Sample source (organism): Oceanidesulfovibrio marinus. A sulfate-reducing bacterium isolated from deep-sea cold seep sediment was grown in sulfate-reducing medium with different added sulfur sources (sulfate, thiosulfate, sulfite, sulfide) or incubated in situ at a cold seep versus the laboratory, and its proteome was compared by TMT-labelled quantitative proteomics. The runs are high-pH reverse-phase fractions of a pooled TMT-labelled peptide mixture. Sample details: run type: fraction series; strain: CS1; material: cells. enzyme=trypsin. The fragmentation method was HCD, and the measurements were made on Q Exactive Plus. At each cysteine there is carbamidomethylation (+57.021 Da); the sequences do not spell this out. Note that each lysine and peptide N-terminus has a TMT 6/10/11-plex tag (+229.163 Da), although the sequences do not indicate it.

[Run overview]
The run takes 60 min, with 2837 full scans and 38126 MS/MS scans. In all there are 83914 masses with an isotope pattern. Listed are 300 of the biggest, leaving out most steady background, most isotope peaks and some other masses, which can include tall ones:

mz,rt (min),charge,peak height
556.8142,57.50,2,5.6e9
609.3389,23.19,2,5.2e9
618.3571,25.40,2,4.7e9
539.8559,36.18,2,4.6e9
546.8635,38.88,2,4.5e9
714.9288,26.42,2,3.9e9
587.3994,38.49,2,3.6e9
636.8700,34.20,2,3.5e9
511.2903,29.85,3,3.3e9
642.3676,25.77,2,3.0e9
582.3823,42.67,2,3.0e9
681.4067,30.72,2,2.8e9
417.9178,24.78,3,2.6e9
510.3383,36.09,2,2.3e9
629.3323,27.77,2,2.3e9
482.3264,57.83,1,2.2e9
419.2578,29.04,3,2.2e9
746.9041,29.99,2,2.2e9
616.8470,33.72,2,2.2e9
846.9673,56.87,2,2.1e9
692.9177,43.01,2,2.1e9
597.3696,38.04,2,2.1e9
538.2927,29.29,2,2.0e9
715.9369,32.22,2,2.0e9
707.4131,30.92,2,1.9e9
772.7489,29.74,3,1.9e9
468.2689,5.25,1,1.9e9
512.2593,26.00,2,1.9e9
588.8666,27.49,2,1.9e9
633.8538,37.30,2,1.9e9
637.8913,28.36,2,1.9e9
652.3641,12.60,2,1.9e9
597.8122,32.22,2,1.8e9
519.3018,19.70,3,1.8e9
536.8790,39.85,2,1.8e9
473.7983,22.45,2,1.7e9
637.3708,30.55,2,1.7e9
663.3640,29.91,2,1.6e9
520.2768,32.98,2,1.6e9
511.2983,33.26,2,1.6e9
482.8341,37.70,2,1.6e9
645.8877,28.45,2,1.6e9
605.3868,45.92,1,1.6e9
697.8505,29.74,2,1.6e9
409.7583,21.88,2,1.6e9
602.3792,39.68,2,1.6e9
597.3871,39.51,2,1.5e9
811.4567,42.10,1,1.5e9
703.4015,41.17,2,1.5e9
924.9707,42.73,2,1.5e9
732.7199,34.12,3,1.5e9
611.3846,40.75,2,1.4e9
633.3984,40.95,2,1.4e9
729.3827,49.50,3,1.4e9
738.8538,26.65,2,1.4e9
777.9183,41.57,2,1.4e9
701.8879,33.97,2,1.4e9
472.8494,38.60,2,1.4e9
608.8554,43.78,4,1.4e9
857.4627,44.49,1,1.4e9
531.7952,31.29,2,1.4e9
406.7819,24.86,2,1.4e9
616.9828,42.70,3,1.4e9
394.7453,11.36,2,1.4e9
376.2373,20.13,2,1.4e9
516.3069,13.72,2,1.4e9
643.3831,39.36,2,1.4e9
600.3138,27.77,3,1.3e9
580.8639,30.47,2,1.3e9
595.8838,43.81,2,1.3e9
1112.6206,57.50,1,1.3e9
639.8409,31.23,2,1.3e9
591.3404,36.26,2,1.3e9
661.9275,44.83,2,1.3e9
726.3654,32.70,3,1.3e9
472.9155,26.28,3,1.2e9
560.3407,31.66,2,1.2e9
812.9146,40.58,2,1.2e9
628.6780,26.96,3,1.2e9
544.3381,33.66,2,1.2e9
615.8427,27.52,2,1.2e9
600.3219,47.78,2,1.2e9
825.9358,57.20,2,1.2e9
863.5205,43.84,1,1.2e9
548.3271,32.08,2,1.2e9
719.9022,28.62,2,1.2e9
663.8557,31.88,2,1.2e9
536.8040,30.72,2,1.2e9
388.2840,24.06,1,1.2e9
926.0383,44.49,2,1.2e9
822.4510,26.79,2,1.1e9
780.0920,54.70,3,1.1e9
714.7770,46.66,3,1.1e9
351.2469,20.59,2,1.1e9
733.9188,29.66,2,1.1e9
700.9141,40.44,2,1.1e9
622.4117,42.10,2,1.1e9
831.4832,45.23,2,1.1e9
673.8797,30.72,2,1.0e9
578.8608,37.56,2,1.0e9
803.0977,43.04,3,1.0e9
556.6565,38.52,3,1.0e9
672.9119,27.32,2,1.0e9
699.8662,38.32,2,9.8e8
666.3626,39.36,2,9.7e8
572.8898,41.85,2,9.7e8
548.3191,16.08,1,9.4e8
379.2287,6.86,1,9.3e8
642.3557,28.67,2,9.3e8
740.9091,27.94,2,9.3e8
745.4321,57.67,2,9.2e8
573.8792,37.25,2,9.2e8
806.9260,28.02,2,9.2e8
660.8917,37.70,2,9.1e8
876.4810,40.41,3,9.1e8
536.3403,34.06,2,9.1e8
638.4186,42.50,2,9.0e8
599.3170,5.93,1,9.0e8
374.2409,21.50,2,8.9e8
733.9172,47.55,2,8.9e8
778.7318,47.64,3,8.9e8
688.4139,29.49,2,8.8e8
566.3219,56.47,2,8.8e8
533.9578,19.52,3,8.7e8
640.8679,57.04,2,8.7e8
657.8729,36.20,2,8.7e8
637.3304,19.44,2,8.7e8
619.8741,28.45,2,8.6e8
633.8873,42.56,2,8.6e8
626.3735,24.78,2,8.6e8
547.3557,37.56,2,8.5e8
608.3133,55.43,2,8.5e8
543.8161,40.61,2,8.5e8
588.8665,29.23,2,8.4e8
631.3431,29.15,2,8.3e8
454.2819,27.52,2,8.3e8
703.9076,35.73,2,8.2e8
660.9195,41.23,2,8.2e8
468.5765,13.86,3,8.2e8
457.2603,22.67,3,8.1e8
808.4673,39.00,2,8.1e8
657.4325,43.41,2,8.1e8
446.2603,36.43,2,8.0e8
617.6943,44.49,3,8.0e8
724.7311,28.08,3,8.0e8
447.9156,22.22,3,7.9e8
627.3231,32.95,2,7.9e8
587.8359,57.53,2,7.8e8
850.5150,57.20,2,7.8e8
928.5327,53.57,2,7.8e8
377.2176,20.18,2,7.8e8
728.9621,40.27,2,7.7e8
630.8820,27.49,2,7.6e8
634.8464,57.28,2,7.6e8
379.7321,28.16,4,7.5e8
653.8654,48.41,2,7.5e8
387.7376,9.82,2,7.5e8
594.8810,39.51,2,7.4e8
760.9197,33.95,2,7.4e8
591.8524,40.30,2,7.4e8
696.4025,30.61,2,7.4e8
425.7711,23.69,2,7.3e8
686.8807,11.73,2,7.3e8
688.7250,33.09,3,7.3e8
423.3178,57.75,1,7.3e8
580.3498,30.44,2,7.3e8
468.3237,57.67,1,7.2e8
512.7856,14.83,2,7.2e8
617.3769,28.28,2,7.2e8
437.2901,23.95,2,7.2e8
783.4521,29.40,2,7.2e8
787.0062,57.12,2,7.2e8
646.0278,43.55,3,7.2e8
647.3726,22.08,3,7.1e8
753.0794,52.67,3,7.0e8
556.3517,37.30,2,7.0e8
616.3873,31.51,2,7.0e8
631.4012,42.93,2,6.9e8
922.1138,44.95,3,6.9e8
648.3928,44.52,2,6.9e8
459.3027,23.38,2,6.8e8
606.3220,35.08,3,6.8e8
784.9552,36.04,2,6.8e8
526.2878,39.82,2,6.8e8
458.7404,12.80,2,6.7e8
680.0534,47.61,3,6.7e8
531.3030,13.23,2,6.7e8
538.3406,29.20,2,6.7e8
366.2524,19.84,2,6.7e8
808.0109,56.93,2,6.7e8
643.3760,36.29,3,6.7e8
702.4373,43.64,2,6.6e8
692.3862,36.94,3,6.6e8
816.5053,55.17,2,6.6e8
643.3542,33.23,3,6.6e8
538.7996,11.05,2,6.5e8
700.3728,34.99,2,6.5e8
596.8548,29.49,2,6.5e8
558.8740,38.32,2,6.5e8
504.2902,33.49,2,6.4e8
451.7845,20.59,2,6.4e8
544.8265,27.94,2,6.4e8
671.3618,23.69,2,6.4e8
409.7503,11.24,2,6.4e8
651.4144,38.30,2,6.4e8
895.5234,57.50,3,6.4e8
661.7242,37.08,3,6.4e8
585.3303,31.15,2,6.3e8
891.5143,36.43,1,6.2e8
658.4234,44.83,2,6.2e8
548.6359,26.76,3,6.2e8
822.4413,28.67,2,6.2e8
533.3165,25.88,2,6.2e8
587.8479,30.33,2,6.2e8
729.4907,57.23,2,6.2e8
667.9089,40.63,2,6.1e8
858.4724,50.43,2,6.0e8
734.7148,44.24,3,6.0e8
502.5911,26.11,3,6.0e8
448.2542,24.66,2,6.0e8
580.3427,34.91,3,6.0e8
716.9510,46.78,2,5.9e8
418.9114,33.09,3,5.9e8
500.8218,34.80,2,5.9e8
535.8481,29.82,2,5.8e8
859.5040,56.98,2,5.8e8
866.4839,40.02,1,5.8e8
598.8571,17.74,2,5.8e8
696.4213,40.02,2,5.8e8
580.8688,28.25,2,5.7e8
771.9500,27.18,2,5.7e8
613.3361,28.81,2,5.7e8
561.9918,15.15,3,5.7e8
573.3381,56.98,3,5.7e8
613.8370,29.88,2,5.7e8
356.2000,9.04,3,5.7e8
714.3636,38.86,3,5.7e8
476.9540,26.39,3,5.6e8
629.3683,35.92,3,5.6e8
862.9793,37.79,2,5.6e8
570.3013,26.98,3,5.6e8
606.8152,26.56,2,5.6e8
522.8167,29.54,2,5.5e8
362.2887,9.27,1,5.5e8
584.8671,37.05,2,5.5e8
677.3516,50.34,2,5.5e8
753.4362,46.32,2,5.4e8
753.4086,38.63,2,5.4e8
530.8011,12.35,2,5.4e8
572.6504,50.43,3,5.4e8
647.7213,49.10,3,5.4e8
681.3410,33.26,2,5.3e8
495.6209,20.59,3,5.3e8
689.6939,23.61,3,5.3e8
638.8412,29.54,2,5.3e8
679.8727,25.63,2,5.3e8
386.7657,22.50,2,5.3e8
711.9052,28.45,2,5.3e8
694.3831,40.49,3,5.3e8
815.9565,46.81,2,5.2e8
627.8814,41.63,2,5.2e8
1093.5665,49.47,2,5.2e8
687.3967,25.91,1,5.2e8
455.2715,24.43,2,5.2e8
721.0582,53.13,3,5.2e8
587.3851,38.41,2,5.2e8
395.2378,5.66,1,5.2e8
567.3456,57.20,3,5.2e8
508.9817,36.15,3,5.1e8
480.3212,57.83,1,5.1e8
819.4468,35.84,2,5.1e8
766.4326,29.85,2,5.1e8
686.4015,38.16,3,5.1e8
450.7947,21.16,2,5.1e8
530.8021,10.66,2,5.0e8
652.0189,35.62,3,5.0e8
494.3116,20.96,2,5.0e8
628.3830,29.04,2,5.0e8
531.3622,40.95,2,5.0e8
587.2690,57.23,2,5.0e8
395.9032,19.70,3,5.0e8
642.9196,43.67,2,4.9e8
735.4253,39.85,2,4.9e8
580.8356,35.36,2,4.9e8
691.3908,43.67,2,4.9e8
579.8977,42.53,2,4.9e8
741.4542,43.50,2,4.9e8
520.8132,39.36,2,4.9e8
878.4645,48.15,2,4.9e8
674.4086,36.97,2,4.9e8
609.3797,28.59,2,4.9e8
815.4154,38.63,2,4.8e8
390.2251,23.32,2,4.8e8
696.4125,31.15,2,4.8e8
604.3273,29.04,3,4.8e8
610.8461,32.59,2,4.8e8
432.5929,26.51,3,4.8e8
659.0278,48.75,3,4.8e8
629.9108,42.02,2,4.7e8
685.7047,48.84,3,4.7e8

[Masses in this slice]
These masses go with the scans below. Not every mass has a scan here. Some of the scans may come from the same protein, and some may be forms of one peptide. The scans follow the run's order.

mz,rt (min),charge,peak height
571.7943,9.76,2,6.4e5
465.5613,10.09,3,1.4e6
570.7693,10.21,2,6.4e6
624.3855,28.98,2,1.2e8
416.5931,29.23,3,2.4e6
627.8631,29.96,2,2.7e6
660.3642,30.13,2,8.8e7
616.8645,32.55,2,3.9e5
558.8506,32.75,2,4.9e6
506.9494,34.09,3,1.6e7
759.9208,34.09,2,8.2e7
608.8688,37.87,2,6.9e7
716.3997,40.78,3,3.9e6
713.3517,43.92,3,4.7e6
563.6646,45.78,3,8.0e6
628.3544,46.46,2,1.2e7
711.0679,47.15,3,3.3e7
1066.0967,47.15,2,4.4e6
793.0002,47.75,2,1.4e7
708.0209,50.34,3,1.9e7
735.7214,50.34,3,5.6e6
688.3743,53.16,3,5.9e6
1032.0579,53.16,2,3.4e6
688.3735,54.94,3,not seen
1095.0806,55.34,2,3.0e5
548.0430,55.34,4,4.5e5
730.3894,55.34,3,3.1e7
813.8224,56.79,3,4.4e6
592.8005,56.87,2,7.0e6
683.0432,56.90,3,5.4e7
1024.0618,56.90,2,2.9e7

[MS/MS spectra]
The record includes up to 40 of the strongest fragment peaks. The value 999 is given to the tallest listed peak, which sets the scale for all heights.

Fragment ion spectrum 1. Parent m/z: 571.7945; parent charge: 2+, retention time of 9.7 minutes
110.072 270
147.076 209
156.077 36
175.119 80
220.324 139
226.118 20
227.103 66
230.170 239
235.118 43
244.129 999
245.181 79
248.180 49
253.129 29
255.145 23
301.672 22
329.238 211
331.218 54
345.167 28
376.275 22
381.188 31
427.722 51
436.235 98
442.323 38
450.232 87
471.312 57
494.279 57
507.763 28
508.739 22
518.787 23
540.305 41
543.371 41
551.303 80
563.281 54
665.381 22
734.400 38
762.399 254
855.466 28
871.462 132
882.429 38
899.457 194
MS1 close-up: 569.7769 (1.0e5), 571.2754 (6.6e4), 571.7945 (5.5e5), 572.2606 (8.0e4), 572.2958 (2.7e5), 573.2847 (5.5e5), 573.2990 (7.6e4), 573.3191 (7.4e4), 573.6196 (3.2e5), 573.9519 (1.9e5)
Peak identities: {"y1 +Q": 147.076, "y2 +P": 244.129, "y3 +H": 381.188, "b1 +T": 331.218, "b2 +Y": 494.279, "b3 +G": 551.303, "b5 +PN": 762.399, "b6 +H": 899.457, "b6++": 450.232, "y2-H2O": 226.118, "y2-NH3": 227.103, "b6-NH3": 882.429, "a5": 734.400, "a6": 871.462, "precursor-NH3++": 563.281, "internal HP": 235.118, "immonium H": 110.072, "whole tag": 230.170}
ID: TYGPNHPQ (confidence 0.99)
From: Polysaccharide biosynthesis tyrosine autokinase (E8L03_20185, A0ABX6NK86)

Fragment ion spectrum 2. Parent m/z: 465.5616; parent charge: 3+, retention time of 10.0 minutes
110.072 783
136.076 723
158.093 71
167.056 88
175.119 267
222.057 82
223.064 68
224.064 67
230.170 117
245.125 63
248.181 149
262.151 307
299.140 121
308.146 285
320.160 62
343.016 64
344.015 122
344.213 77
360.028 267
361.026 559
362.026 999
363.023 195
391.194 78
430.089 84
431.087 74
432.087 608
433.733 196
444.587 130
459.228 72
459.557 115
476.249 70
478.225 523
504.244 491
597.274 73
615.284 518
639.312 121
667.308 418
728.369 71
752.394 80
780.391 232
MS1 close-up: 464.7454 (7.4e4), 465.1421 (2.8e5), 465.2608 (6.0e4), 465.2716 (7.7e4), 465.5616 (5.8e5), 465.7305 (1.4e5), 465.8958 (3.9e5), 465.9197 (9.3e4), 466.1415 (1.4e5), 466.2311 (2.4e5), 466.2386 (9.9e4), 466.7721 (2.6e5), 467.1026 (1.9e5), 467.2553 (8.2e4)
Peak identities: {"y1 +R": 175.119, "y2 +S": 262.151, "y3 +E": 391.194, "y4 +S": 478.225, "y5 +H": 615.284, "y5++": 308.146, "y6 +L": 728.369, "b1 +N": 344.213, "b2 +C": 504.244, "b3 +Y": 667.308, "b4 +L": 780.391, "b5++ +H": 459.228, "y1-NH3": 158.093, "y2-NH3": 245.125, "y5-H2O": 597.274, "y5-H2O++": 299.140, "a2": 476.249, "a3": 639.312, "a4": 752.394, "precursor-H2O+++": 459.557, "immonium H": 110.072, "immonium Y": 136.076, "whole tag": 230.170}
ID: NCYLHSESR (confidence 0.99)
From: mannose-1-phosphate guanylyltransferase (E8L03_12975, A0ABX6NGU3)

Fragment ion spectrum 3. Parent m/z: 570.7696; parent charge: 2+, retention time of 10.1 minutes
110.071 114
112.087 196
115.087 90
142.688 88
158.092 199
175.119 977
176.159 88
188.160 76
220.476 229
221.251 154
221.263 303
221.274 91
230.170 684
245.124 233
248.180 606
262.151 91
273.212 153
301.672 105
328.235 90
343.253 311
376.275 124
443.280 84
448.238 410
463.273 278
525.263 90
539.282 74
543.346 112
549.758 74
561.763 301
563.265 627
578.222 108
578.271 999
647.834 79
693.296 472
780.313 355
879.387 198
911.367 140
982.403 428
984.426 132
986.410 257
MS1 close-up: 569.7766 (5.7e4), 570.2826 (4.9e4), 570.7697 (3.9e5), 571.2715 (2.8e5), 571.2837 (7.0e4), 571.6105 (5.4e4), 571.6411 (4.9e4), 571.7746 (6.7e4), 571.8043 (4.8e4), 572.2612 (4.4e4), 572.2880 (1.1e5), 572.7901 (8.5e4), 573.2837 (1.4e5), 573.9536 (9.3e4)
Peak identities: {"y1 +R": 175.119, "y2 +S": 262.151, "y5 +GCV": 578.271, "y6 +D": 693.296, "b1 +W[Dioxidation]": 448.238, "b2 +D": 563.265, "b4 +GC": 780.313, "b5 +V": 879.387, "y1-NH3": 158.092, "y2-NH3": 245.124, "precursor-H2O++": 561.763, "immonium R-NH3": 112.087, "whole tag": 230.170}
ID: W[Dioxidation]DGCVSR (confidence 0.90)
From: HEPN domain-containing protein (DQK91_14955, A0A6P1ZI50)

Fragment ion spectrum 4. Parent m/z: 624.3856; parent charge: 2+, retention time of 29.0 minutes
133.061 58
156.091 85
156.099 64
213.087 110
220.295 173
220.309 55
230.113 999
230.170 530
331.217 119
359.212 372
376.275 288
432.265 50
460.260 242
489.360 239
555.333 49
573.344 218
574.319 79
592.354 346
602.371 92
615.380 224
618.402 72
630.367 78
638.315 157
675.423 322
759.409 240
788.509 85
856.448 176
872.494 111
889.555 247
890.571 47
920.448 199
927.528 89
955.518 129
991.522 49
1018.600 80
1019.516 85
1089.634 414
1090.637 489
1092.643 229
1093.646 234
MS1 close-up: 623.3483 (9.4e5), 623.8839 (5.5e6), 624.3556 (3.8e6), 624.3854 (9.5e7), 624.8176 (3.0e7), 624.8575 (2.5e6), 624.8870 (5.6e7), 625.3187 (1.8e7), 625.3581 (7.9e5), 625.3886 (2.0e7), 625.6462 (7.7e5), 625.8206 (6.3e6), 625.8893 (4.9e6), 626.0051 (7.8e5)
Peak identities: {"y1 +K": 376.275, "y2 +L": 489.360, "y3 +E": 618.402, "y4 +G": 675.423, "y5 +I": 788.509, "y6 +T": 889.555, "b1 +E": 359.212, "b2 +T": 460.260, "b3 +I": 573.344, "b4 +G": 630.367, "b5 +E": 759.409, "b6 +L": 872.494, "b3-H2O": 555.333, "a1": 331.217, "a2": 432.265, "a4": 602.371, "precursor-H2O++": 615.380, "whole tag": 230.170}
ID: ETIGELK (confidence 0.99)
From: Polysaccharide biosynthesis tyrosine autokinase (E8L03_20185, A0ABX6NK86)

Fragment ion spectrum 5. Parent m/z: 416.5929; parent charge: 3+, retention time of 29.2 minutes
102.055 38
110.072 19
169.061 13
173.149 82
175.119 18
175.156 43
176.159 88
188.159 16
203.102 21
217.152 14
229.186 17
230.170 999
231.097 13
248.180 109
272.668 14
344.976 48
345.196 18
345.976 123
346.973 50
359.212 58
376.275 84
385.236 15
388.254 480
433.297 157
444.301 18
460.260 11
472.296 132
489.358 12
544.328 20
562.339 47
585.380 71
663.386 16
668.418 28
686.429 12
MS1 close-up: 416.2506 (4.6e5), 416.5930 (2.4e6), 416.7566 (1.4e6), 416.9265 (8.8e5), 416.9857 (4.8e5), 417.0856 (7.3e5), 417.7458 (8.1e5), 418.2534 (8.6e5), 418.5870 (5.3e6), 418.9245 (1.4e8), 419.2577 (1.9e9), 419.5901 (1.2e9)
The same neutral mass as scan 4, at another charge and at about the same time. Shared peaks include scan 4's b1, b2, y1 and y2.
Peak identities: {"y1 +K": 376.275, "y2 +L": 489.358, "b1 +E": 359.212, "b2 +T": 460.260, "immonium E": 102.055, "whole tag": 230.170}
ID: ETIGELK (confidence 0.90)
From: Polysaccharide biosynthesis tyrosine autokinase (E8L03_20185, A0ABX6NK86)

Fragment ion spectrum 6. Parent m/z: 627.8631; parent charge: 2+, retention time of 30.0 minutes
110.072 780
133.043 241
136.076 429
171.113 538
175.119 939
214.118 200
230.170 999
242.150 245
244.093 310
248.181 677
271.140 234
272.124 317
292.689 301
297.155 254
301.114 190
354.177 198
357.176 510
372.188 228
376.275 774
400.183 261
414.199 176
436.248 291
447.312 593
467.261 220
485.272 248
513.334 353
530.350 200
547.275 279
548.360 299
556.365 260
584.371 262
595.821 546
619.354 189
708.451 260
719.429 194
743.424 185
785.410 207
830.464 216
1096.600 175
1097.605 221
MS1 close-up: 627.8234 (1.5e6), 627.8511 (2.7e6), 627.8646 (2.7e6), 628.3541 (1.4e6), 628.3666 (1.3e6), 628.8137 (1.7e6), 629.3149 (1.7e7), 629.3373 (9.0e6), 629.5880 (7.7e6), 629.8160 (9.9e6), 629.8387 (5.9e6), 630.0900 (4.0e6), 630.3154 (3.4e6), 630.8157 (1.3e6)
Peak identities: {"y1 +R": 175.119, "y6": 708.451, "b3 +AMD": 547.275, "b6 +AVL": 830.464, "precursor-NH3++": 619.354, "immonium H": 110.072, "whole tag": 230.170}
ID: AMDAVLLHR (confidence 0.30) or other (confidence 0.70)
From: HEPN domain-containing protein (DQK91_14955, A0A6P1ZI50), if the peptide is right

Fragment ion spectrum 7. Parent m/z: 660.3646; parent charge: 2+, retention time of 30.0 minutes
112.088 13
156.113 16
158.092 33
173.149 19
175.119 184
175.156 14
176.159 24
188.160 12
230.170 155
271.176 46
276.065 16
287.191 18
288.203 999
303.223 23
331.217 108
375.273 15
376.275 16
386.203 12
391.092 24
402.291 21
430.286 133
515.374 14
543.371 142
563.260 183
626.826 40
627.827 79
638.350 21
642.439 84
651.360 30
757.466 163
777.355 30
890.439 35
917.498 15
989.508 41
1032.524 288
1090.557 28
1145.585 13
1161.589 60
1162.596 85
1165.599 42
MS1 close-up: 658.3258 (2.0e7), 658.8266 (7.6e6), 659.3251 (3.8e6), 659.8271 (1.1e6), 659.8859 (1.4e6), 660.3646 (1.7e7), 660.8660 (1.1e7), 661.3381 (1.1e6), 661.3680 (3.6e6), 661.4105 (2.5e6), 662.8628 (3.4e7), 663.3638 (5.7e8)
Peak identities: {"y1 +R": 175.119, "y2 +L": 288.203, "y4 +CD": 563.260, "y6 +VD": 777.355, "y7 +I": 890.439, "y8 +V": 989.508, "b1 +T": 331.217, "b2 +V": 430.286, "b3 +I": 543.371, "b4 +V": 642.439, "b5 +D": 757.466, "b6 +C": 917.498, "b7 +D": 1032.524, "y1-NH3": 158.092, "y2-NH3": 271.176, "y3-NH3": 386.203, "a1": 303.223, "a2": 402.291, "a3": 515.374, "precursor-H2O++": 651.360, "internal DC": 276.065, "internal DCD": 391.092, "immonium R-NH3": 112.088, "whole tag": 230.170}
ID: TVIVDCDLR (confidence 0.99)
From: Polysaccharide biosynthesis tyrosine autokinase (E8L03_20185, A0ABX6NK86)

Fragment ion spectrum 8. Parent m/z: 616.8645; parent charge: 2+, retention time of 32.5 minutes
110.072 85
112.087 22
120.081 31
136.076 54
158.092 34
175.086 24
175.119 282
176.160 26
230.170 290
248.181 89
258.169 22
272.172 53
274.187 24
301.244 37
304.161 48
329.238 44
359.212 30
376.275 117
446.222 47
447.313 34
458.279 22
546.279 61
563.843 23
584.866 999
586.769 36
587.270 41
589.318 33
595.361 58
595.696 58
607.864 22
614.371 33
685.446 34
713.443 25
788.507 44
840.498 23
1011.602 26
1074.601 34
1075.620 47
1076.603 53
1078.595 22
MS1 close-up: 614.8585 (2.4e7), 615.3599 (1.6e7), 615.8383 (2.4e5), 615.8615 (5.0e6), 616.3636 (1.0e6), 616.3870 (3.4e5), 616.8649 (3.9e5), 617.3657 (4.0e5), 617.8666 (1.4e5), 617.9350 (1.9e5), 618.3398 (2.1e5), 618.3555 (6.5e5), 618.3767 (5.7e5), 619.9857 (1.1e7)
Peak identities: {"y1 +R": 175.119, "y2 +V": 274.187, "b1 +V": 329.238, "b2 +E": 458.279, "b4 +GV": 614.371, "b5 +V": 713.443, "y1-NH3": 158.092, "y8-CH4SO": 840.498, "a1": 301.244, "a5": 685.446, "precursor-CH4SO++": 584.866, "precursor-H2O++": 607.864, "immonium R-NH3": 112.087, "whole tag": 230.170}
ID: VEGVVM[Oxidation]VVR (confidence 0.99)
From: Polysaccharide biosynthesis tyrosine autokinase (E8L03_20185, A0ABX6NK86)

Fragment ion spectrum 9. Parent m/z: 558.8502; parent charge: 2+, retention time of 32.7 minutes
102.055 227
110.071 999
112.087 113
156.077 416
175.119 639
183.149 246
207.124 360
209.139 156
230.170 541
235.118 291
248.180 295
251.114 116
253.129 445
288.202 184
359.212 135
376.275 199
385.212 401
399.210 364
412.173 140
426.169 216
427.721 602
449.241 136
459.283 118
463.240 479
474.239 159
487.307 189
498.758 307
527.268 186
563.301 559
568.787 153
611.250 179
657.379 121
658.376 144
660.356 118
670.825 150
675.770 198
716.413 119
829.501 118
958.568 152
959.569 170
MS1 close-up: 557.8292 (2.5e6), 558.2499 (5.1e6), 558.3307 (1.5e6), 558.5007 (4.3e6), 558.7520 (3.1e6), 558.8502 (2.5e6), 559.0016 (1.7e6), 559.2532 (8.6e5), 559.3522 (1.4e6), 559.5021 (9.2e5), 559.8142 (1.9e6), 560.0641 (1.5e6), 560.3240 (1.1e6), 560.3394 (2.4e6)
Peak identities: {"y1 +R": 175.119, "y2 +I": 288.202, "b5": 716.413, "b6 +L": 829.501, "immonium R-NH3": 112.087, "whole tag": 230.170}
ID: ASINTLIR (confidence 0.50) or other (confidence 0.50)
From: ROK family transcriptional regulator (E8L03_11645, A0ABX6NHC7), if the peptide is right

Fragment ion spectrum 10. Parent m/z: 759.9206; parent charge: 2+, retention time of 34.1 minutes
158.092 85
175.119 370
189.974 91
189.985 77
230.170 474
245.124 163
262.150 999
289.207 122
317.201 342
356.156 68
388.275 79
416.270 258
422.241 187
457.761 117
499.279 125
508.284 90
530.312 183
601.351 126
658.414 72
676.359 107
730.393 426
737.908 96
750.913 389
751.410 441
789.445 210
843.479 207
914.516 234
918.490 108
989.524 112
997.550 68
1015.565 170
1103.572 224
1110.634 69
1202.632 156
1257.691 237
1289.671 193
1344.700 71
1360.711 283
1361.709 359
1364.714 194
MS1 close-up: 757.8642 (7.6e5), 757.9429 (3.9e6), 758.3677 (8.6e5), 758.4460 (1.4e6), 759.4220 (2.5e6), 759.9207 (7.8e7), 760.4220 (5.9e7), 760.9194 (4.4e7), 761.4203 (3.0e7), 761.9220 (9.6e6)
Peak identities: {"y1 +R": 175.119, "y2 +S": 262.150, "y6": 676.359, "y7 +L": 789.445, "y8 +E": 918.490, "y9 +A": 989.524, "y10 +N": 1103.572, "y11 +V": 1202.632, "b1 +S": 317.201, "b2 +V": 416.270, "b3 +N": 530.312, "b4 +A": 601.351, "b5 +E": 730.393, "b6 +L": 843.479, "b7 +A": 914.516, "b8 +T": 1015.565, "b10 +LE": 1257.691, "y1-NH3": 158.092, "y2-NH3": 245.124, "b8-H2O": 997.550, "b9-H2O": 1110.634, "a1": 289.207, "a2": 388.275, "precursor-H2O++": 750.913, "precursor-NH3++": 751.410, "whole tag": 230.170}
ID: SVNAELATLESR (confidence 0.99)
From: Polysaccharide biosynthesis tyrosine autokinase (E8L03_20185, A0ABX6NK86)

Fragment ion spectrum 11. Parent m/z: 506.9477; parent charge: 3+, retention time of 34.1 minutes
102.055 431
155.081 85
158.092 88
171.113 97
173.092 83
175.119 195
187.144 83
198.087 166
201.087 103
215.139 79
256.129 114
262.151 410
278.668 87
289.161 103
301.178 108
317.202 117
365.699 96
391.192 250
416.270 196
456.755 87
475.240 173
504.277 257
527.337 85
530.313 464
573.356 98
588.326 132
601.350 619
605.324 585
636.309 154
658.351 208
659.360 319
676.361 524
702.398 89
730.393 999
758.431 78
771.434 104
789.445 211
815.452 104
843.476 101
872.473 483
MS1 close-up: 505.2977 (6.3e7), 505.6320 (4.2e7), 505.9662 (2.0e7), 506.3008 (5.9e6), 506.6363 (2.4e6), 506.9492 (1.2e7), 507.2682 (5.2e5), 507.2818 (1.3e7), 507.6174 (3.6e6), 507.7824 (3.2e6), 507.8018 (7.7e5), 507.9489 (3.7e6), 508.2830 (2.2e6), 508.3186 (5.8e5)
The same neutral mass as scan 10, in a different charge state and at about the same time. Shared peaks include that scan's b3, b4, b5, b6, y1, y2, y6 and y7.
Peak identities: {"y1 +R": 175.119, "y2 +S": 262.151, "y3 +E": 391.192, "y4 +L": 504.277, "y5 +T": 605.324, "y6 +A": 676.361, "y7 +L": 789.445, "b1 +S": 317.202, "b2 +V": 416.270, "b3 +N": 530.313, "b4 +A": 601.350, "b5 +E": 730.393, "b6 +L": 843.476, "y1-NH3": 158.092, "y6-H2O": 658.351, "y7-H2O": 771.434, "a4": 573.356, "a5": 702.398, "internal AT-H2O": 155.081, "internal AT": 173.092, "internal TL-CO": 187.144, "internal AE": 201.087, "internal TL": 215.139, "immonium E": 102.055}
ID: SVNAELATLESR (confidence 0.99)
From: Polysaccharide biosynthesis tyrosine autokinase (E8L03_20185, A0ABX6NK86)

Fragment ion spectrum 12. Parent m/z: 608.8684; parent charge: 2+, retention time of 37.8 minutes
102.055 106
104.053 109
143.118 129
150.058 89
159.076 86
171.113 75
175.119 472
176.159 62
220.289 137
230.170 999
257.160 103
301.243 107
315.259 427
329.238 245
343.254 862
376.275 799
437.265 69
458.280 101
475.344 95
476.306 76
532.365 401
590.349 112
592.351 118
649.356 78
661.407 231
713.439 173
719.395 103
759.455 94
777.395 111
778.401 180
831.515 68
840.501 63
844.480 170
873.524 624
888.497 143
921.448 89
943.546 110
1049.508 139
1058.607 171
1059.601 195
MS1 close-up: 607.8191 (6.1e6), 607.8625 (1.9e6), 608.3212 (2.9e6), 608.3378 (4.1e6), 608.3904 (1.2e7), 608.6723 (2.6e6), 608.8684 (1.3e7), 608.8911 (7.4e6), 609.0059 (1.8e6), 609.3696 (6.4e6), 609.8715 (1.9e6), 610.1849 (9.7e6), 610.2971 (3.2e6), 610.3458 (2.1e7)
Compared with scan 8, the neutral mass is about 15.99 Da lighter. Shared peaks include that scan's b1, b2, b5 and y1.
Peak identities: {"y1 +R": 175.119, "y7": 759.455, "y8 +E": 888.497, "b1 +V": 329.238, "b2 +E": 458.280, "b5 +GVV": 713.439, "b6 +M": 844.480, "b7 +V": 943.546, "y2-NH3": 257.160, "a1": 301.243, "immonium E": 102.055, "immonium M": 104.053, "whole tag": 230.170}
ID: VEGVVMVVR (confidence 0.99)
From: Polysaccharide biosynthesis tyrosine autokinase (E8L03_20185, A0ABX6NK86)

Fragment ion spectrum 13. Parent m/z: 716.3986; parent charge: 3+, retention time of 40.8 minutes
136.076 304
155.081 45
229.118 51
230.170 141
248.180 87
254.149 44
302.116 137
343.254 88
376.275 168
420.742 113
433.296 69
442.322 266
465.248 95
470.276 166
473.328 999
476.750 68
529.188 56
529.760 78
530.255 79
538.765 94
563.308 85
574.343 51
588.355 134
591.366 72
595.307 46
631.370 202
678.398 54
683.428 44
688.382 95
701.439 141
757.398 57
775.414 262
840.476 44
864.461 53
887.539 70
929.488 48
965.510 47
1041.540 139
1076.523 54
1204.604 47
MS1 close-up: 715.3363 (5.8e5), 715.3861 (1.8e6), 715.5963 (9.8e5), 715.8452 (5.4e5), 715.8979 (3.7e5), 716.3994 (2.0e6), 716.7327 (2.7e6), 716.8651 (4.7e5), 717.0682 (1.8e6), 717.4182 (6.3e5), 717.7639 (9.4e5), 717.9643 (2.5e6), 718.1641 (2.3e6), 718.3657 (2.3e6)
Peak identities: {"y1 +K": 376.275, "y2 +P": 473.328, "y3 +D": 588.355, "y4 +I": 701.439, "y6 +SV": 887.539, "b4": 574.343, "b5 +N": 688.382, "b6 +S": 775.414, "b8 +PG": 929.488, "b9 +M[Oxidation]": 1076.523, "y4-H2O": 683.428, "b6-H2O": 757.398, "internal PG": 155.081, "internal ID": 229.118, "internal PGM[Oxidation]": 302.116, "whole tag": 230.170}
ID: GVTSNSPGM[Oxidation]LASVIDPK (confidence 0.99)
From: Polysaccharide biosynthesis tyrosine autokinase (E8L03_20185, A0ABX6NK86)

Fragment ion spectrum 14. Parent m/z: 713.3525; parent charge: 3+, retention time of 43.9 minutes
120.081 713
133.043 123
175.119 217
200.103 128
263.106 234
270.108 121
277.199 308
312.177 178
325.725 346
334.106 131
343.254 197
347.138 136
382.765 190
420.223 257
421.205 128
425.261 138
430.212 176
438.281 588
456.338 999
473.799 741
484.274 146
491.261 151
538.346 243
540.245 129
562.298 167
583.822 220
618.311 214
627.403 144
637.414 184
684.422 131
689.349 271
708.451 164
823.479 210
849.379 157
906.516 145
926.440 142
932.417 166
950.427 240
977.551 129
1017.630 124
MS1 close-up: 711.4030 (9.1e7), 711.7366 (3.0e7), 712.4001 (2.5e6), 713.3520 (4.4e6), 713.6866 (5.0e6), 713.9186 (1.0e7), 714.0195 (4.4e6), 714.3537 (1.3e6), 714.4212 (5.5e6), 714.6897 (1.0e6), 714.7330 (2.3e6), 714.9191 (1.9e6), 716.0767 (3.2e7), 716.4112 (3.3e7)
Peak identities: {"y1 +R": 175.119, "y2 +H": 312.177, "y3 +L": 425.261, "y4 +L": 538.346, "y5 +V": 637.414, "y6 +A": 708.451, "y7 +D": 823.479, "b1 +L": 343.254, "b3 +CD": 618.311, "b4 +A": 689.349, "b5 +C": 849.379, "b6 +T": 950.427, "y8-CH4SO": 906.516, "y9-CH4SO": 977.551, "b6-H2O": 932.417, "internal AM[Oxidation]D": 334.106, "immonium F": 120.081, "immonium C(cam)": 133.043}
ID: LCDACTFAM[Oxidation]DAVLLHR (confidence 0.99)
From: HEPN domain-containing protein (DQK91_14955, A0A6P1ZI50)

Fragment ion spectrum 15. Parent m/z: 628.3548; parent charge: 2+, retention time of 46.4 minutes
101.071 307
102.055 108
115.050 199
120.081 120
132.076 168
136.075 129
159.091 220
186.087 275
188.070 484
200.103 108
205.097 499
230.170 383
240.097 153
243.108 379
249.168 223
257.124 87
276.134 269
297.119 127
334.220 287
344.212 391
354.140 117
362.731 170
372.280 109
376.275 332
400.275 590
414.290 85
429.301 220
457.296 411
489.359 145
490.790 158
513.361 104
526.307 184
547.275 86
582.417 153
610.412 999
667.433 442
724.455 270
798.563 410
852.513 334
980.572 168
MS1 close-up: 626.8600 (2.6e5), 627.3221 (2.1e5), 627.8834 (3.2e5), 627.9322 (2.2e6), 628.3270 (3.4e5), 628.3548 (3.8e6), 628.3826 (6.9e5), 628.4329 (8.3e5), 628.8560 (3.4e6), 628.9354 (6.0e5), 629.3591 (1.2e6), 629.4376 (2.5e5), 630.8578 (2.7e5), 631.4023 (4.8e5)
Peak identities: {"y1 +W": 205.097, "y2 +A": 276.134, "b2 +GL": 400.275, "b4 +PI": 610.412, "b5 +G": 667.433, "b6 +G": 724.455, "b7 +Q": 852.513, "b8 +Q": 980.572, "a2": 372.280, "a4": 582.417, "internal GGQ": 243.108, "immonium Q": 101.071, "immonium W": 159.091, "whole tag": 230.170}
ID: GLPIGGQQAW (confidence 0.99)
From: HEPN domain-containing protein (DQK91_14955, A0A6P1ZI50)

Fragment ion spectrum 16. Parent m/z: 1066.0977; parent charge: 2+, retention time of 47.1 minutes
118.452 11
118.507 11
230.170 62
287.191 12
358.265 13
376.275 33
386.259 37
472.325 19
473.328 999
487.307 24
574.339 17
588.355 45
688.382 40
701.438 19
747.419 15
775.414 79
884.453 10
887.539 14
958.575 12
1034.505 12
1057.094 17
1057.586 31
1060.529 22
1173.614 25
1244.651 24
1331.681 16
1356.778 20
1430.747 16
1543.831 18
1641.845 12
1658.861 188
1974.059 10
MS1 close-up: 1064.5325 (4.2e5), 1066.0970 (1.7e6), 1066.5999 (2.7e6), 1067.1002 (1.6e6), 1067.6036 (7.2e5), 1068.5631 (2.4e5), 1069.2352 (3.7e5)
Compared with scan 13, the neutral mass is about 15.99 Da lighter. The peaks in common include scan 13's b4, b5, b6, y1, y2, y3, y4 and y6. Shifted by that mass: scan 13's b9 to 1060.529.
Peak identities: {"y1 +K": 376.275, "y2 +P": 473.328, "y3 +D": 588.355, "y4 +I": 701.438, "y6 +SV": 887.539, "y7 +A": 958.575, "y11": 1356.778, "b1 +G": 287.191, "b2 +V": 386.259, "b3 +T": 487.307, "b4 +S": 574.339, "b5 +N": 688.382, "b6 +S": 775.414, "b9 +PGM": 1060.529, "b10 +L": 1173.614, "b11 +A": 1244.651, "b12 +S": 1331.681, "b13 +V": 1430.747, "b14 +I": 1543.831, "b15 +D": 1658.861, "b15-NH3": 1641.845, "a2": 358.265, "a6": 747.419, "precursor-H2O++": 1057.094, "precursor-NH3++": 1057.586, "whole tag": 230.170}
ID: GVTSNSPGMLASVIDPK (confidence 0.99)
From: Polysaccharide biosynthesis tyrosine autokinase (E8L03_20185, A0ABX6NK86)

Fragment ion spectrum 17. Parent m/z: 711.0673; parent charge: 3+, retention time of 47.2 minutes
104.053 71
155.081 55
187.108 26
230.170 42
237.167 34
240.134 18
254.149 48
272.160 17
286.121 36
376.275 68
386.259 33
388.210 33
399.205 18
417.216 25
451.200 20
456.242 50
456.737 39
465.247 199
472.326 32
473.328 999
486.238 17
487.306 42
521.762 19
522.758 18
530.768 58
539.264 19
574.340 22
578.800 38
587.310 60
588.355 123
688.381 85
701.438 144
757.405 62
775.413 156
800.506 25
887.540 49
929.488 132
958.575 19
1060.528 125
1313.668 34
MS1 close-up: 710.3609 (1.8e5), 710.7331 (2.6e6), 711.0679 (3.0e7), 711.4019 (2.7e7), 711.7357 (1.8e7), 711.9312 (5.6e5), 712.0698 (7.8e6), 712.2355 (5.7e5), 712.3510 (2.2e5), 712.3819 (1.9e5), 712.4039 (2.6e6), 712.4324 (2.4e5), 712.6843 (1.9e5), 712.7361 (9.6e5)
Same neutral mass as scan 16, in a different charge state and at about the same time. Shared peaks include that scan's b6, b9, y1, y2, y3, y4, y6 and y7.
Peak identities: {"y1 +K": 376.275, "y2 +P": 473.328, "y2++": 237.167, "y3 +D": 588.355, "y4 +I": 701.438, "y5 +V": 800.506, "y6 +S": 887.540, "y7 +A": 958.575, "b2 +GV": 386.259, "b3 +T": 487.306, "b4 +S": 574.340, "b5 +N": 688.381, "b6 +S": 775.413, "b8 +PG": 929.488, "b9 +M": 1060.528, "b6-H2O": 757.405, "b12-H2O": 1313.668, "internal PG": 155.081, "internal SV": 187.108, "internal LAS-H2O": 254.149, "internal LAS": 272.160, "internal PGM": 286.121, "internal PGML": 399.205, "immonium M": 104.053, "whole tag": 230.170}
ID: GVTSNSPGMLASVIDPK (confidence 0.99)
From: Polysaccharide biosynthesis tyrosine autokinase (E8L03_20185, A0ABX6NK86)

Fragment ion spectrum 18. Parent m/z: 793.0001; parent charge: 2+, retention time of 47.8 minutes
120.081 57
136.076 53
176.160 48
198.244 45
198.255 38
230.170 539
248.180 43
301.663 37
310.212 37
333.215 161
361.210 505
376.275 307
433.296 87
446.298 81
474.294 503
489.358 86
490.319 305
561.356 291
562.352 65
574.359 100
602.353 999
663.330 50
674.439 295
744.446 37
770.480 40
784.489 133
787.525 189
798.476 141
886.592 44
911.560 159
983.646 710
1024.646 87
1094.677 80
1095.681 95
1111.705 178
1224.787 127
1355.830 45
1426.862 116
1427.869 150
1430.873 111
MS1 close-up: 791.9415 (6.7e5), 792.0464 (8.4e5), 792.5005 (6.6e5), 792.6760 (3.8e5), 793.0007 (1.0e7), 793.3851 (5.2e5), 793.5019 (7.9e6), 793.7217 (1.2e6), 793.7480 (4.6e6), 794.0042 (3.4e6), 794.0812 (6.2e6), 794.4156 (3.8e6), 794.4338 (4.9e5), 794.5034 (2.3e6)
Peak identities: {"y1 +K": 376.275, "y2 +G": 433.296, "y3 +G": 490.319, "y4 +A": 561.356, "y5 +L": 674.439, "y6 +I": 787.525, "y7 +V": 886.592, "y8 +P": 983.646, "y9 +Q": 1111.705, "y10 +I": 1224.787, "b1 +M": 361.210, "b2 +I": 474.294, "b3 +Q": 602.353, "b5 +PV": 798.476, "b6 +I": 911.560, "b7 +L": 1024.646, "b8 +A": 1095.681, "y9-NH3": 1094.677, "a1": 333.215, "a2": 446.298, "a3": 574.359, "a5": 770.480, "precursor-NH3++": 784.489, "internal PVI": 310.212, "whole tag": 230.170}
ID: MIQPVILAGGK (confidence 0.99)
From: mannose-1-phosphate guanylyltransferase (E8L03_12975, A0ABX6NGU3)

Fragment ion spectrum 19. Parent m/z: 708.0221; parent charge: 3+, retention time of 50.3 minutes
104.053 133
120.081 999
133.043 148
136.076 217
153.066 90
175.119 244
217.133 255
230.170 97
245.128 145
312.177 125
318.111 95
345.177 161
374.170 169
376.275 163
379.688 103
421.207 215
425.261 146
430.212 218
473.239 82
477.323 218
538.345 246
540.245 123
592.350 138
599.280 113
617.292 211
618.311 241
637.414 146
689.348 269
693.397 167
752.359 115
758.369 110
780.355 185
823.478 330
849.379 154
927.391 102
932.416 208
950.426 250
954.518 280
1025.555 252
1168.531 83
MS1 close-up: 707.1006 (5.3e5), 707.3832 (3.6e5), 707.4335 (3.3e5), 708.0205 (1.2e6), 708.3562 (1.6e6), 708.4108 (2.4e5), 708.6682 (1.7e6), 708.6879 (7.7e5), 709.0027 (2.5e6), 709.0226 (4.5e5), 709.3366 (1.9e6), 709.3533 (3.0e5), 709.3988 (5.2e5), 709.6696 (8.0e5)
Against scan 14, this peptide measures about 15.99 Da lighter. Shared peaks include scan 14's b5, b6, y1, y2, y3, y4, y5 and y7.
Peak identities: {"y1 +R": 175.119, "y2 +H": 312.177, "y3 +L": 425.261, "y4 +L": 538.345, "y5 +V": 637.414, "y7 +DA": 823.478, "y8 +M": 954.518, "y9 +A": 1025.555, "b3 +LCD": 618.311, "b4 +A": 689.348, "b5 +C": 849.379, "b6 +T": 950.426, "b8 +FA": 1168.531, "b6-H2O": 932.416, "internal AMD": 318.111, "immonium M": 104.053, "immonium F": 120.081, "immonium C(cam)": 133.043, "whole tag": 230.170}
ID: LCDACTFAMDAVLLHR (confidence 0.99)
From: HEPN domain-containing protein (DQK91_14955, A0A6P1ZI50)

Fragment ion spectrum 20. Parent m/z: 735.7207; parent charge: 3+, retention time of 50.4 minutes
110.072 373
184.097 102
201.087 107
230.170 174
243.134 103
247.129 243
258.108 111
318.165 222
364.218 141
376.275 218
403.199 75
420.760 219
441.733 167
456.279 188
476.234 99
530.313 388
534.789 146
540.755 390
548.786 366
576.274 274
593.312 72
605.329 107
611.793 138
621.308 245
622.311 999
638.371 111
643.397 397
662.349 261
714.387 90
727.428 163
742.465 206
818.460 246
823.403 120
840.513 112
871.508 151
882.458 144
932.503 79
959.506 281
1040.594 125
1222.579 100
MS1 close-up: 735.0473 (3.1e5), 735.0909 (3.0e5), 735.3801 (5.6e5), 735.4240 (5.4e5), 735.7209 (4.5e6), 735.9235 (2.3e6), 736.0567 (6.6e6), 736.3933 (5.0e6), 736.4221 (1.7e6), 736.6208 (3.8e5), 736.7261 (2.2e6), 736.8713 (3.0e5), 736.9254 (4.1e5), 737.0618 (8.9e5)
Peak identities: {"y1 +K": 376.275, "y3 +FD": 638.371, "y5 +PM[Oxidation]": 882.458, "y5++": 441.733, "b6": 959.506, "b7++ +H": 548.786, "b8++ +L": 605.329, "b9++ +N": 662.349, "y5-CH4SO": 818.460, "y6-CH4SO": 932.503, "precursor-CH4SO+++": 714.387, "immonium H": 110.072, "whole tag": 230.170}
ID: MQELLDHLNPM[Oxidation]FDK (confidence 0.90)
From: Polysaccharide biosynthesis tyrosine autokinase (E8L03_20185, A0ABX6NK86)

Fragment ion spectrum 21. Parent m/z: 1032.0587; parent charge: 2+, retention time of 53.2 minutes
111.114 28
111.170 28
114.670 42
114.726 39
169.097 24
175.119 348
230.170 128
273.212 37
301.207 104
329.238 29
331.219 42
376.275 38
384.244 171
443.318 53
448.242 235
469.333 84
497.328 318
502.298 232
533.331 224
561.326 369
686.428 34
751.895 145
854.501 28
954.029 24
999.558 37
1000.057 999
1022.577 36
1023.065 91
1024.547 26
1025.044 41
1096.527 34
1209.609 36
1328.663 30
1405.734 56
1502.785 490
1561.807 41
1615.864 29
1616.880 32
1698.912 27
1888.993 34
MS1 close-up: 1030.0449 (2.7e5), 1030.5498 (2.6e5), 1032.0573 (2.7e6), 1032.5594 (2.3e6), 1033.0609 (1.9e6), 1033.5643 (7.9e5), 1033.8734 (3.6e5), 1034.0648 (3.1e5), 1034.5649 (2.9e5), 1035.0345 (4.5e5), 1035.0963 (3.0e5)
Peak identities: {"y1 +R": 175.119, "y4 +LVD": 502.298, "y10": 1096.527, "y11 +L": 1209.609, "y13 +PV": 1405.734, "y14 +P": 1502.785, "y14++": 751.895, "y15 +I": 1615.864, "b1 +A": 301.207, "b2 +M[Oxidation]": 448.242, "b3 +I": 561.326, "b6 +PPV": 854.501, "b13": 1561.807, "b16 +LVD": 1888.993, "y16-CH4SO": 1698.912, "b2-CH4SO": 384.244, "b3-CH4SO": 497.328, "a1": 273.212, "a3": 533.331, "precursor-CH4SO++": 1000.057, "whole tag": 230.170, "y15 isotope": 1616.880}
ID: AM[Oxidation]IPPVLASSYADLVDR (confidence 0.99)
From: HEPN domain-containing protein (DQK91_14955, A0A6P1ZI50)

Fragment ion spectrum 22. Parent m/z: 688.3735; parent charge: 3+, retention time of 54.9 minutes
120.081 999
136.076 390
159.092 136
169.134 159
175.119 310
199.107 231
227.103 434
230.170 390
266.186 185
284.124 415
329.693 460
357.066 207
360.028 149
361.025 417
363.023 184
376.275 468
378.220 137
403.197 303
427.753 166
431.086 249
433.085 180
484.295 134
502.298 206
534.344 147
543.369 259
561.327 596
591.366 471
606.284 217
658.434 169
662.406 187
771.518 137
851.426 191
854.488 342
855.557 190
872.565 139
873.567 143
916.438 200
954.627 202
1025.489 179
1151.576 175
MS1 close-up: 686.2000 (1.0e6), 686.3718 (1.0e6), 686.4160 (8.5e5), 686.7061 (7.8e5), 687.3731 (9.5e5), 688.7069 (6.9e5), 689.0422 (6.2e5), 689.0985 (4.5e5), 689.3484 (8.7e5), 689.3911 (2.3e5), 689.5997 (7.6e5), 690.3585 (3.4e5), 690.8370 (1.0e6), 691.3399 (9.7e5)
The same neutral mass as scan 21, in a different charge state, but 2 min later. The peaks in common include scan 21's b3, y1 and y4.
Peak identities: {"y1 +R": 175.119, "y4 +LVD": 502.298, "y7 +YAD": 851.426, "y9 +SS": 1025.489, "b3 +AM[Oxidation]I": 561.327, "immonium Y": 136.076, "whole tag": 230.170}
ID: AM[Oxidation]IPPVLASSYADLVDR (confidence 0.90)
From: HEPN domain-containing protein (DQK91_14955, A0A6P1ZI50)

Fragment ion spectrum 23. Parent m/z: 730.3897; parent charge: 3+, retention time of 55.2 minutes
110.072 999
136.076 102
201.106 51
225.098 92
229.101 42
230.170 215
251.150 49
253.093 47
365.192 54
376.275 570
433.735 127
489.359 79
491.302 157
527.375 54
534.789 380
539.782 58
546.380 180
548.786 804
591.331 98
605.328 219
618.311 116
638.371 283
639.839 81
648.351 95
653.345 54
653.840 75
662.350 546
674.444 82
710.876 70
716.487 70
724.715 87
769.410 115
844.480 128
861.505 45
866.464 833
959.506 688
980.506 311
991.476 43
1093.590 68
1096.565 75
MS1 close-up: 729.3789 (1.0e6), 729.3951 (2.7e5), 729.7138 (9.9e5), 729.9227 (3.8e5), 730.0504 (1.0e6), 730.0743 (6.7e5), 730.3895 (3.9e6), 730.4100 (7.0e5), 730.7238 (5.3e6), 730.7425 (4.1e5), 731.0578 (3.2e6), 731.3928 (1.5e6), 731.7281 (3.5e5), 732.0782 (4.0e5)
Compared with scan 20, this peptide measures about 15.99 Da lighter. Shared peaks include that scan's b6, b7++, b8++, b9++, y1 and y3. Shifted by that mass, divided by the ion's charge: that scan's y5 to 866.464, y5++ to 433.735.
Peak identities: {"y1 +K": 376.275, "y2 +D": 491.302, "y3 +F": 638.371, "y4 +M": 769.410, "y5 +P": 866.464, "y5++": 433.735, "y6 +N": 980.506, "y7 +L": 1093.590, "b3 +MQE": 618.311, "b5 +LL": 844.480, "b6 +D": 959.506, "b7 +H": 1096.565, "b7++": 548.786, "b8++ +L": 605.328, "b9++ +N": 662.350, "b10++ +P": 710.876, "b7-H2O++": 539.782, "b9-H2O++": 653.345, "b9-NH3++": 653.840, "precursor-NH3+++": 724.715, "internal PM-CO": 201.106, "internal DH-CO": 225.098, "internal PM": 229.101, "internal HL": 251.150, "internal DH": 253.093, "internal HLN": 365.192, "immonium H": 110.072, "whole tag": 230.170}
ID: MQELLDHLNPMFDK (confidence 0.99)
From: Polysaccharide biosynthesis tyrosine autokinase (E8L03_20185, A0ABX6NK86)
Probable second peptide in the scan: IAIFYENNDYGIGLK, 3+, precursor 730.08. Ions: y2 489.359, b3 527.375, y3 546.380, b4 674.444, y5 716.487

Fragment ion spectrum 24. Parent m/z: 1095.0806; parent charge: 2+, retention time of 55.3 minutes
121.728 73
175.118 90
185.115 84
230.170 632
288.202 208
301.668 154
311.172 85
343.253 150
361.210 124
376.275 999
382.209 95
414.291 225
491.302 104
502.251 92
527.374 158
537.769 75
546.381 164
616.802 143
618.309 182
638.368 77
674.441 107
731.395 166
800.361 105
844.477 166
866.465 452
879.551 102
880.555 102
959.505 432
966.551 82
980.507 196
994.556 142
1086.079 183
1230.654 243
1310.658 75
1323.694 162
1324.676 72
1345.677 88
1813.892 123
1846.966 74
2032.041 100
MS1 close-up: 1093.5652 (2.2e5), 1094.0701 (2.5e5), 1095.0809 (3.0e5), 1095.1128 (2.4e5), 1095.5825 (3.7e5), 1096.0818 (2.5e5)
Same neutral mass as scan 23, in a different charge state and at about the same time. Recurring here: scan 23's b3, b5, b6, y1, y2, y3, y5 and y6.
Peak identities: {"y1 +K": 376.275, "y2 +D": 491.302, "y3 +F": 638.368, "y5 +PM": 866.465, "y6 +N": 980.507, "y8 +HL": 1230.654, "y9 +D": 1345.677, "b1 +M": 361.210, "b3 +QE": 618.309, "b4 +L": 731.395, "b5 +L": 844.477, "b6 +D": 959.505, "b9 +HLN": 1323.694, "b13": 1813.892, "precursor-H2O++": 1086.079, "whole tag": 230.170}
ID: MQELLDHLNPMFDK (confidence 0.99)
From: Polysaccharide biosynthesis tyrosine autokinase (E8L03_20185, A0ABX6NK86)

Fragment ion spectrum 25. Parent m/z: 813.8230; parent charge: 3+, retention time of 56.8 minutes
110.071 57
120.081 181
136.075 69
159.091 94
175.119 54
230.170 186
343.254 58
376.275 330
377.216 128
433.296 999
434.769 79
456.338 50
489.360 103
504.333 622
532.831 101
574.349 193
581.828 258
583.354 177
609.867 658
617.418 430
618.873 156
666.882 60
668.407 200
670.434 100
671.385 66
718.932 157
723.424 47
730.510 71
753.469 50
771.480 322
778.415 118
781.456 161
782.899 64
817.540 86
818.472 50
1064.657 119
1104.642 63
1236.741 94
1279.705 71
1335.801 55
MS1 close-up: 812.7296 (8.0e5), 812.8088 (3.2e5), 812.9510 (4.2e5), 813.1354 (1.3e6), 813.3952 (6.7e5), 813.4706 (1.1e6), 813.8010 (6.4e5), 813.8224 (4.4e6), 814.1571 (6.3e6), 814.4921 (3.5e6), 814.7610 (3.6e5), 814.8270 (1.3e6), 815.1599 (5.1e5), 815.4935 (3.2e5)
Peak identities: {"y1 +K": 376.275, "y2 +G": 433.296, "y3 +A": 504.333, "y4 +I": 617.418, "y6 +SL": 817.540, "y9 +TDA": 1104.642, "b1 +I": 343.254, "b2 +I": 456.338, "b4 +VD": 670.434, "b5 +T": 771.480, "b8 +PPV": 1064.657, "b10 +TA": 1236.741, "b11 +V": 1335.801, "b5-H2O": 753.469, "whole tag": 230.170}
ID: IIVDTPPVTAVTDASLIAGK (confidence 0.99)
From: Polysaccharide biosynthesis tyrosine autokinase (E8L03_20185, A0ABX6NK86)

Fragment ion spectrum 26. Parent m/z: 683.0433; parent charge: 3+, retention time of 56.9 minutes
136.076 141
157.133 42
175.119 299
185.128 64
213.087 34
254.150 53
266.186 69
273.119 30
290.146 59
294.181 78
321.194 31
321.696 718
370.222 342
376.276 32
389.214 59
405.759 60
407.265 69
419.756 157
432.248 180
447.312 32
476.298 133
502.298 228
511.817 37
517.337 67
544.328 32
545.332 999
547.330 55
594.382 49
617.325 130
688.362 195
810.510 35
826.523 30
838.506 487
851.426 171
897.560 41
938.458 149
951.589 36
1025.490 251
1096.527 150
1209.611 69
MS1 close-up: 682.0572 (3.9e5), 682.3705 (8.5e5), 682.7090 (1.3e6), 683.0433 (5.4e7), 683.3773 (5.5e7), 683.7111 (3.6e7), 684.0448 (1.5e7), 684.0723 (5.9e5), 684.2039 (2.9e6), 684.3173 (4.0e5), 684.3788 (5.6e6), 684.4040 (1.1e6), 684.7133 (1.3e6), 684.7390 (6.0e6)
Relative to scan 22, the neutral mass is about 15.99 Da lighter. The peaks in common include that scan's y1, y4, y7 and y9. Shifted by that mass: that scan's b3 to 545.332.
Peak identities: {"y1 +R": 175.119, "y2 +D": 290.146, "y3 +V": 389.214, "y4 +L": 502.298, "y5 +D": 617.325, "y6 +A": 688.362, "y7 +Y": 851.426, "y8 +S": 938.458, "y9 +S": 1025.490, "y10 +A": 1096.527, "y11 +L": 1209.611, "b2 +AM": 432.248, "b3 +I": 545.332, "b6 +PPV": 838.506, "b7 +L": 951.589, "y2-NH3": 273.119, "a3": 517.337, "a6": 810.510, "internal LA-CO": 157.133, "internal LA": 185.128, "internal PPV": 294.181, "internal IPPV": 407.265, "immonium Y": 136.076}
ID: AMIPPVLASSYADLVDR (confidence 0.99)
From: HEPN domain-containing protein (DQK91_14955, A0A6P1ZI50)

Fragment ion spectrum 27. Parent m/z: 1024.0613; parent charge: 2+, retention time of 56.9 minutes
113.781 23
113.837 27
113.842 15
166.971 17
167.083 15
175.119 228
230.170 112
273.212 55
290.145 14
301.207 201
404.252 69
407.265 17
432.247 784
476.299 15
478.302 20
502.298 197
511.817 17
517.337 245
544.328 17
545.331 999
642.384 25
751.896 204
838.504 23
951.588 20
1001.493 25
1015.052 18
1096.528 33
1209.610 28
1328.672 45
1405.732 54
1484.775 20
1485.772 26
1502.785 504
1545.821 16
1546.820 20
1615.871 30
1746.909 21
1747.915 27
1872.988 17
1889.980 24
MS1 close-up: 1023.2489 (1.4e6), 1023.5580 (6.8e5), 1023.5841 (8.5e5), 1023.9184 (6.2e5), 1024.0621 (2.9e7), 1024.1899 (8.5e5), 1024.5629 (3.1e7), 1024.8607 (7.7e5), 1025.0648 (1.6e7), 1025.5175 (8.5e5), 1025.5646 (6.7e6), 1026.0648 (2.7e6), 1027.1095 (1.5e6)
The same neutral mass as scan 26, at another charge and at about the same time. Shared peaks include that scan's b3, b6, b7, y1, y2, y4, y10 and y11.
Peak identities: {"y1 +R": 175.119, "y2 +D": 290.145, "y4 +LV": 502.298, "y10": 1096.528, "y11 +L": 1209.610, "y13 +PV": 1405.732, "y14 +P": 1502.785, "y14++": 751.896, "y15 +I": 1615.871, "y16 +M": 1746.909, "b1 +A": 301.207, "b2 +M": 432.247, "b3 +I": 545.331, "b4 +P": 642.384, "b6 +PV": 838.504, "b7 +L": 951.588, "b13": 1545.821, "b16 +LVD": 1872.988, "y14-H2O": 1484.775, "a1": 273.212, "a2": 404.252, "a3": 517.337, "precursor-H2O++": 1015.052, "internal IPPV": 407.265, "internal PPVLA": 478.302, "whole tag": 230.170, "y14-H2O isotope": 1485.772, "b13 isotope": 1546.820, "y16 isotope": 1747.915}
ID: AMIPPVLASSYADLVDR (confidence 0.99)
From: HEPN domain-containing protein (DQK91_14955, A0A6P1ZI50)

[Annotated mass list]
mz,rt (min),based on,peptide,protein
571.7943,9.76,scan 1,TYGPNHPQ,Polysaccharide biosynthesis tyrosine autokinase (A0ABX6NK86)
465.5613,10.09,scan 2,NCYLHSESR,mannose-1-phosphate guanylyltransferase (A0ABX6NGU3)
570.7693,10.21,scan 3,W[Dioxidation]DGCVSR,HEPN domain-containing protein (A0A6P1ZI50)
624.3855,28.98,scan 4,ETIGELK,Polysaccharide biosynthesis tyrosine autokinase (A0ABX6NK86)
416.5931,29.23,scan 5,ETIGELK,Polysaccharide biosynthesis tyrosine autokinase (A0ABX6NK86)
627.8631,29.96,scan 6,AMDAVLLHR (only a guess),"HEPN domain-containing protein (A0A6P1ZI50), if the peptide is right"
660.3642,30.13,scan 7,TVIVDCDLR,Polysaccharide biosynthesis tyrosine autokinase (A0ABX6NK86)
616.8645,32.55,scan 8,VEGVVM[Oxidation]VVR,Polysaccharide biosynthesis tyrosine autokinase (A0ABX6NK86)
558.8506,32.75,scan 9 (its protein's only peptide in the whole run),ASINTLIR (uncertain),"ROK family transcriptional regulator (A0ABX6NHC7), if the peptide is right (rests on one peptide)"
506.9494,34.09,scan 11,SVNAELATLESR,Polysaccharide biosynthesis tyrosine autokinase (A0ABX6NK86)
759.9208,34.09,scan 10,SVNAELATLESR,Polysaccharide biosynthesis tyrosine autokinase (A0ABX6NK86)
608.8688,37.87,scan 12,VEGVVMVVR,Polysaccharide biosynthesis tyrosine autokinase (A0ABX6NK86)
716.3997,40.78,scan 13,GVTSNSPGM[Oxidation]LASVIDPK,Polysaccharide biosynthesis tyrosine autokinase (A0ABX6NK86)
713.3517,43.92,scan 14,LCDACTFAM[Oxidation]DAVLLHR,HEPN domain-containing protein (A0A6P1ZI50)
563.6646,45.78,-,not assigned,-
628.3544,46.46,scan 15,GLPIGGQQAW,HEPN domain-containing protein (A0A6P1ZI50)
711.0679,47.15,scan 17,GVTSNSPGMLASVIDPK,Polysaccharide biosynthesis tyrosine autokinase (A0ABX6NK86)
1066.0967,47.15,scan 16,GVTSNSPGMLASVIDPK,Polysaccharide biosynthesis tyrosine autokinase (A0ABX6NK86)
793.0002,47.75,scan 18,MIQPVILAGGK,mannose-1-phosphate guanylyltransferase (A0ABX6NGU3)
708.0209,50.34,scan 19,LCDACTFAMDAVLLHR,HEPN domain-containing protein (A0A6P1ZI50)
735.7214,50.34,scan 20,MQELLDHLNPM[Oxidation]FDK,Polysaccharide biosynthesis tyrosine autokinase (A0ABX6NK86)
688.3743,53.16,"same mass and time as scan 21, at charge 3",AM[Oxidation]IPPVLASSYADLVDR,HEPN domain-containing protein (A0A6P1ZI50)
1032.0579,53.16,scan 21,AM[Oxidation]IPPVLASSYADLVDR,HEPN domain-containing protein (A0A6P1ZI50)
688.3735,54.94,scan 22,AM[Oxidation]IPPVLASSYADLVDR,HEPN domain-containing protein (A0A6P1ZI50)
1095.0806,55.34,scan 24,MQELLDHLNPMFDK,Polysaccharide biosynthesis tyrosine autokinase (A0ABX6NK86)
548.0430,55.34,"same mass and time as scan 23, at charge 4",MQELLDHLNPMFDK,Polysaccharide biosynthesis tyrosine autokinase (A0ABX6NK86)
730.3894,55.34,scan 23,MQELLDHLNPMFDK,Polysaccharide biosynthesis tyrosine autokinase (A0ABX6NK86)
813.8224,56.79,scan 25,IIVDTPPVTAVTDASLIAGK,Polysaccharide biosynthesis tyrosine autokinase (A0ABX6NK86)
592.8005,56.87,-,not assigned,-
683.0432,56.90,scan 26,AMIPPVLASSYADLVDR,HEPN domain-containing protein (A0A6P1ZI50)
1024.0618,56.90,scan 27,AMIPPVLASSYADLVDR,HEPN domain-containing protein (A0A6P1ZI50)

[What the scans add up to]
- Scans 1, 4, 5, 7, 8, 10, 11, 12, 13, 16, 17, 20, 23, 24 and 25: 8 peptides of Polysaccharide biosynthesis tyrosine autokinase (E8L03_20185, A0ABX6NK86). These scans cover residues 124-130, 327-334, 337-348, 499-515, 570-578 and 638-680 of its 750 residues.
- Scans 2 and 18: 2 peptides of mannose-1-phosphate guanylyltransferase (E8L03_12975, A0ABX6NGU3). These scans cover residues 1-11 and 297-305 of its 469 residues.
- Scans 3, 14, 15, 19, 21, 22, 26 and 27: 4 peptides of HEPN domain-containing protein (DQK91_14955, A0A6P1ZI50). These scans cover residues 35-57, 64-73 and 79-95 of its 132 residues. Scan 6 may belong here too.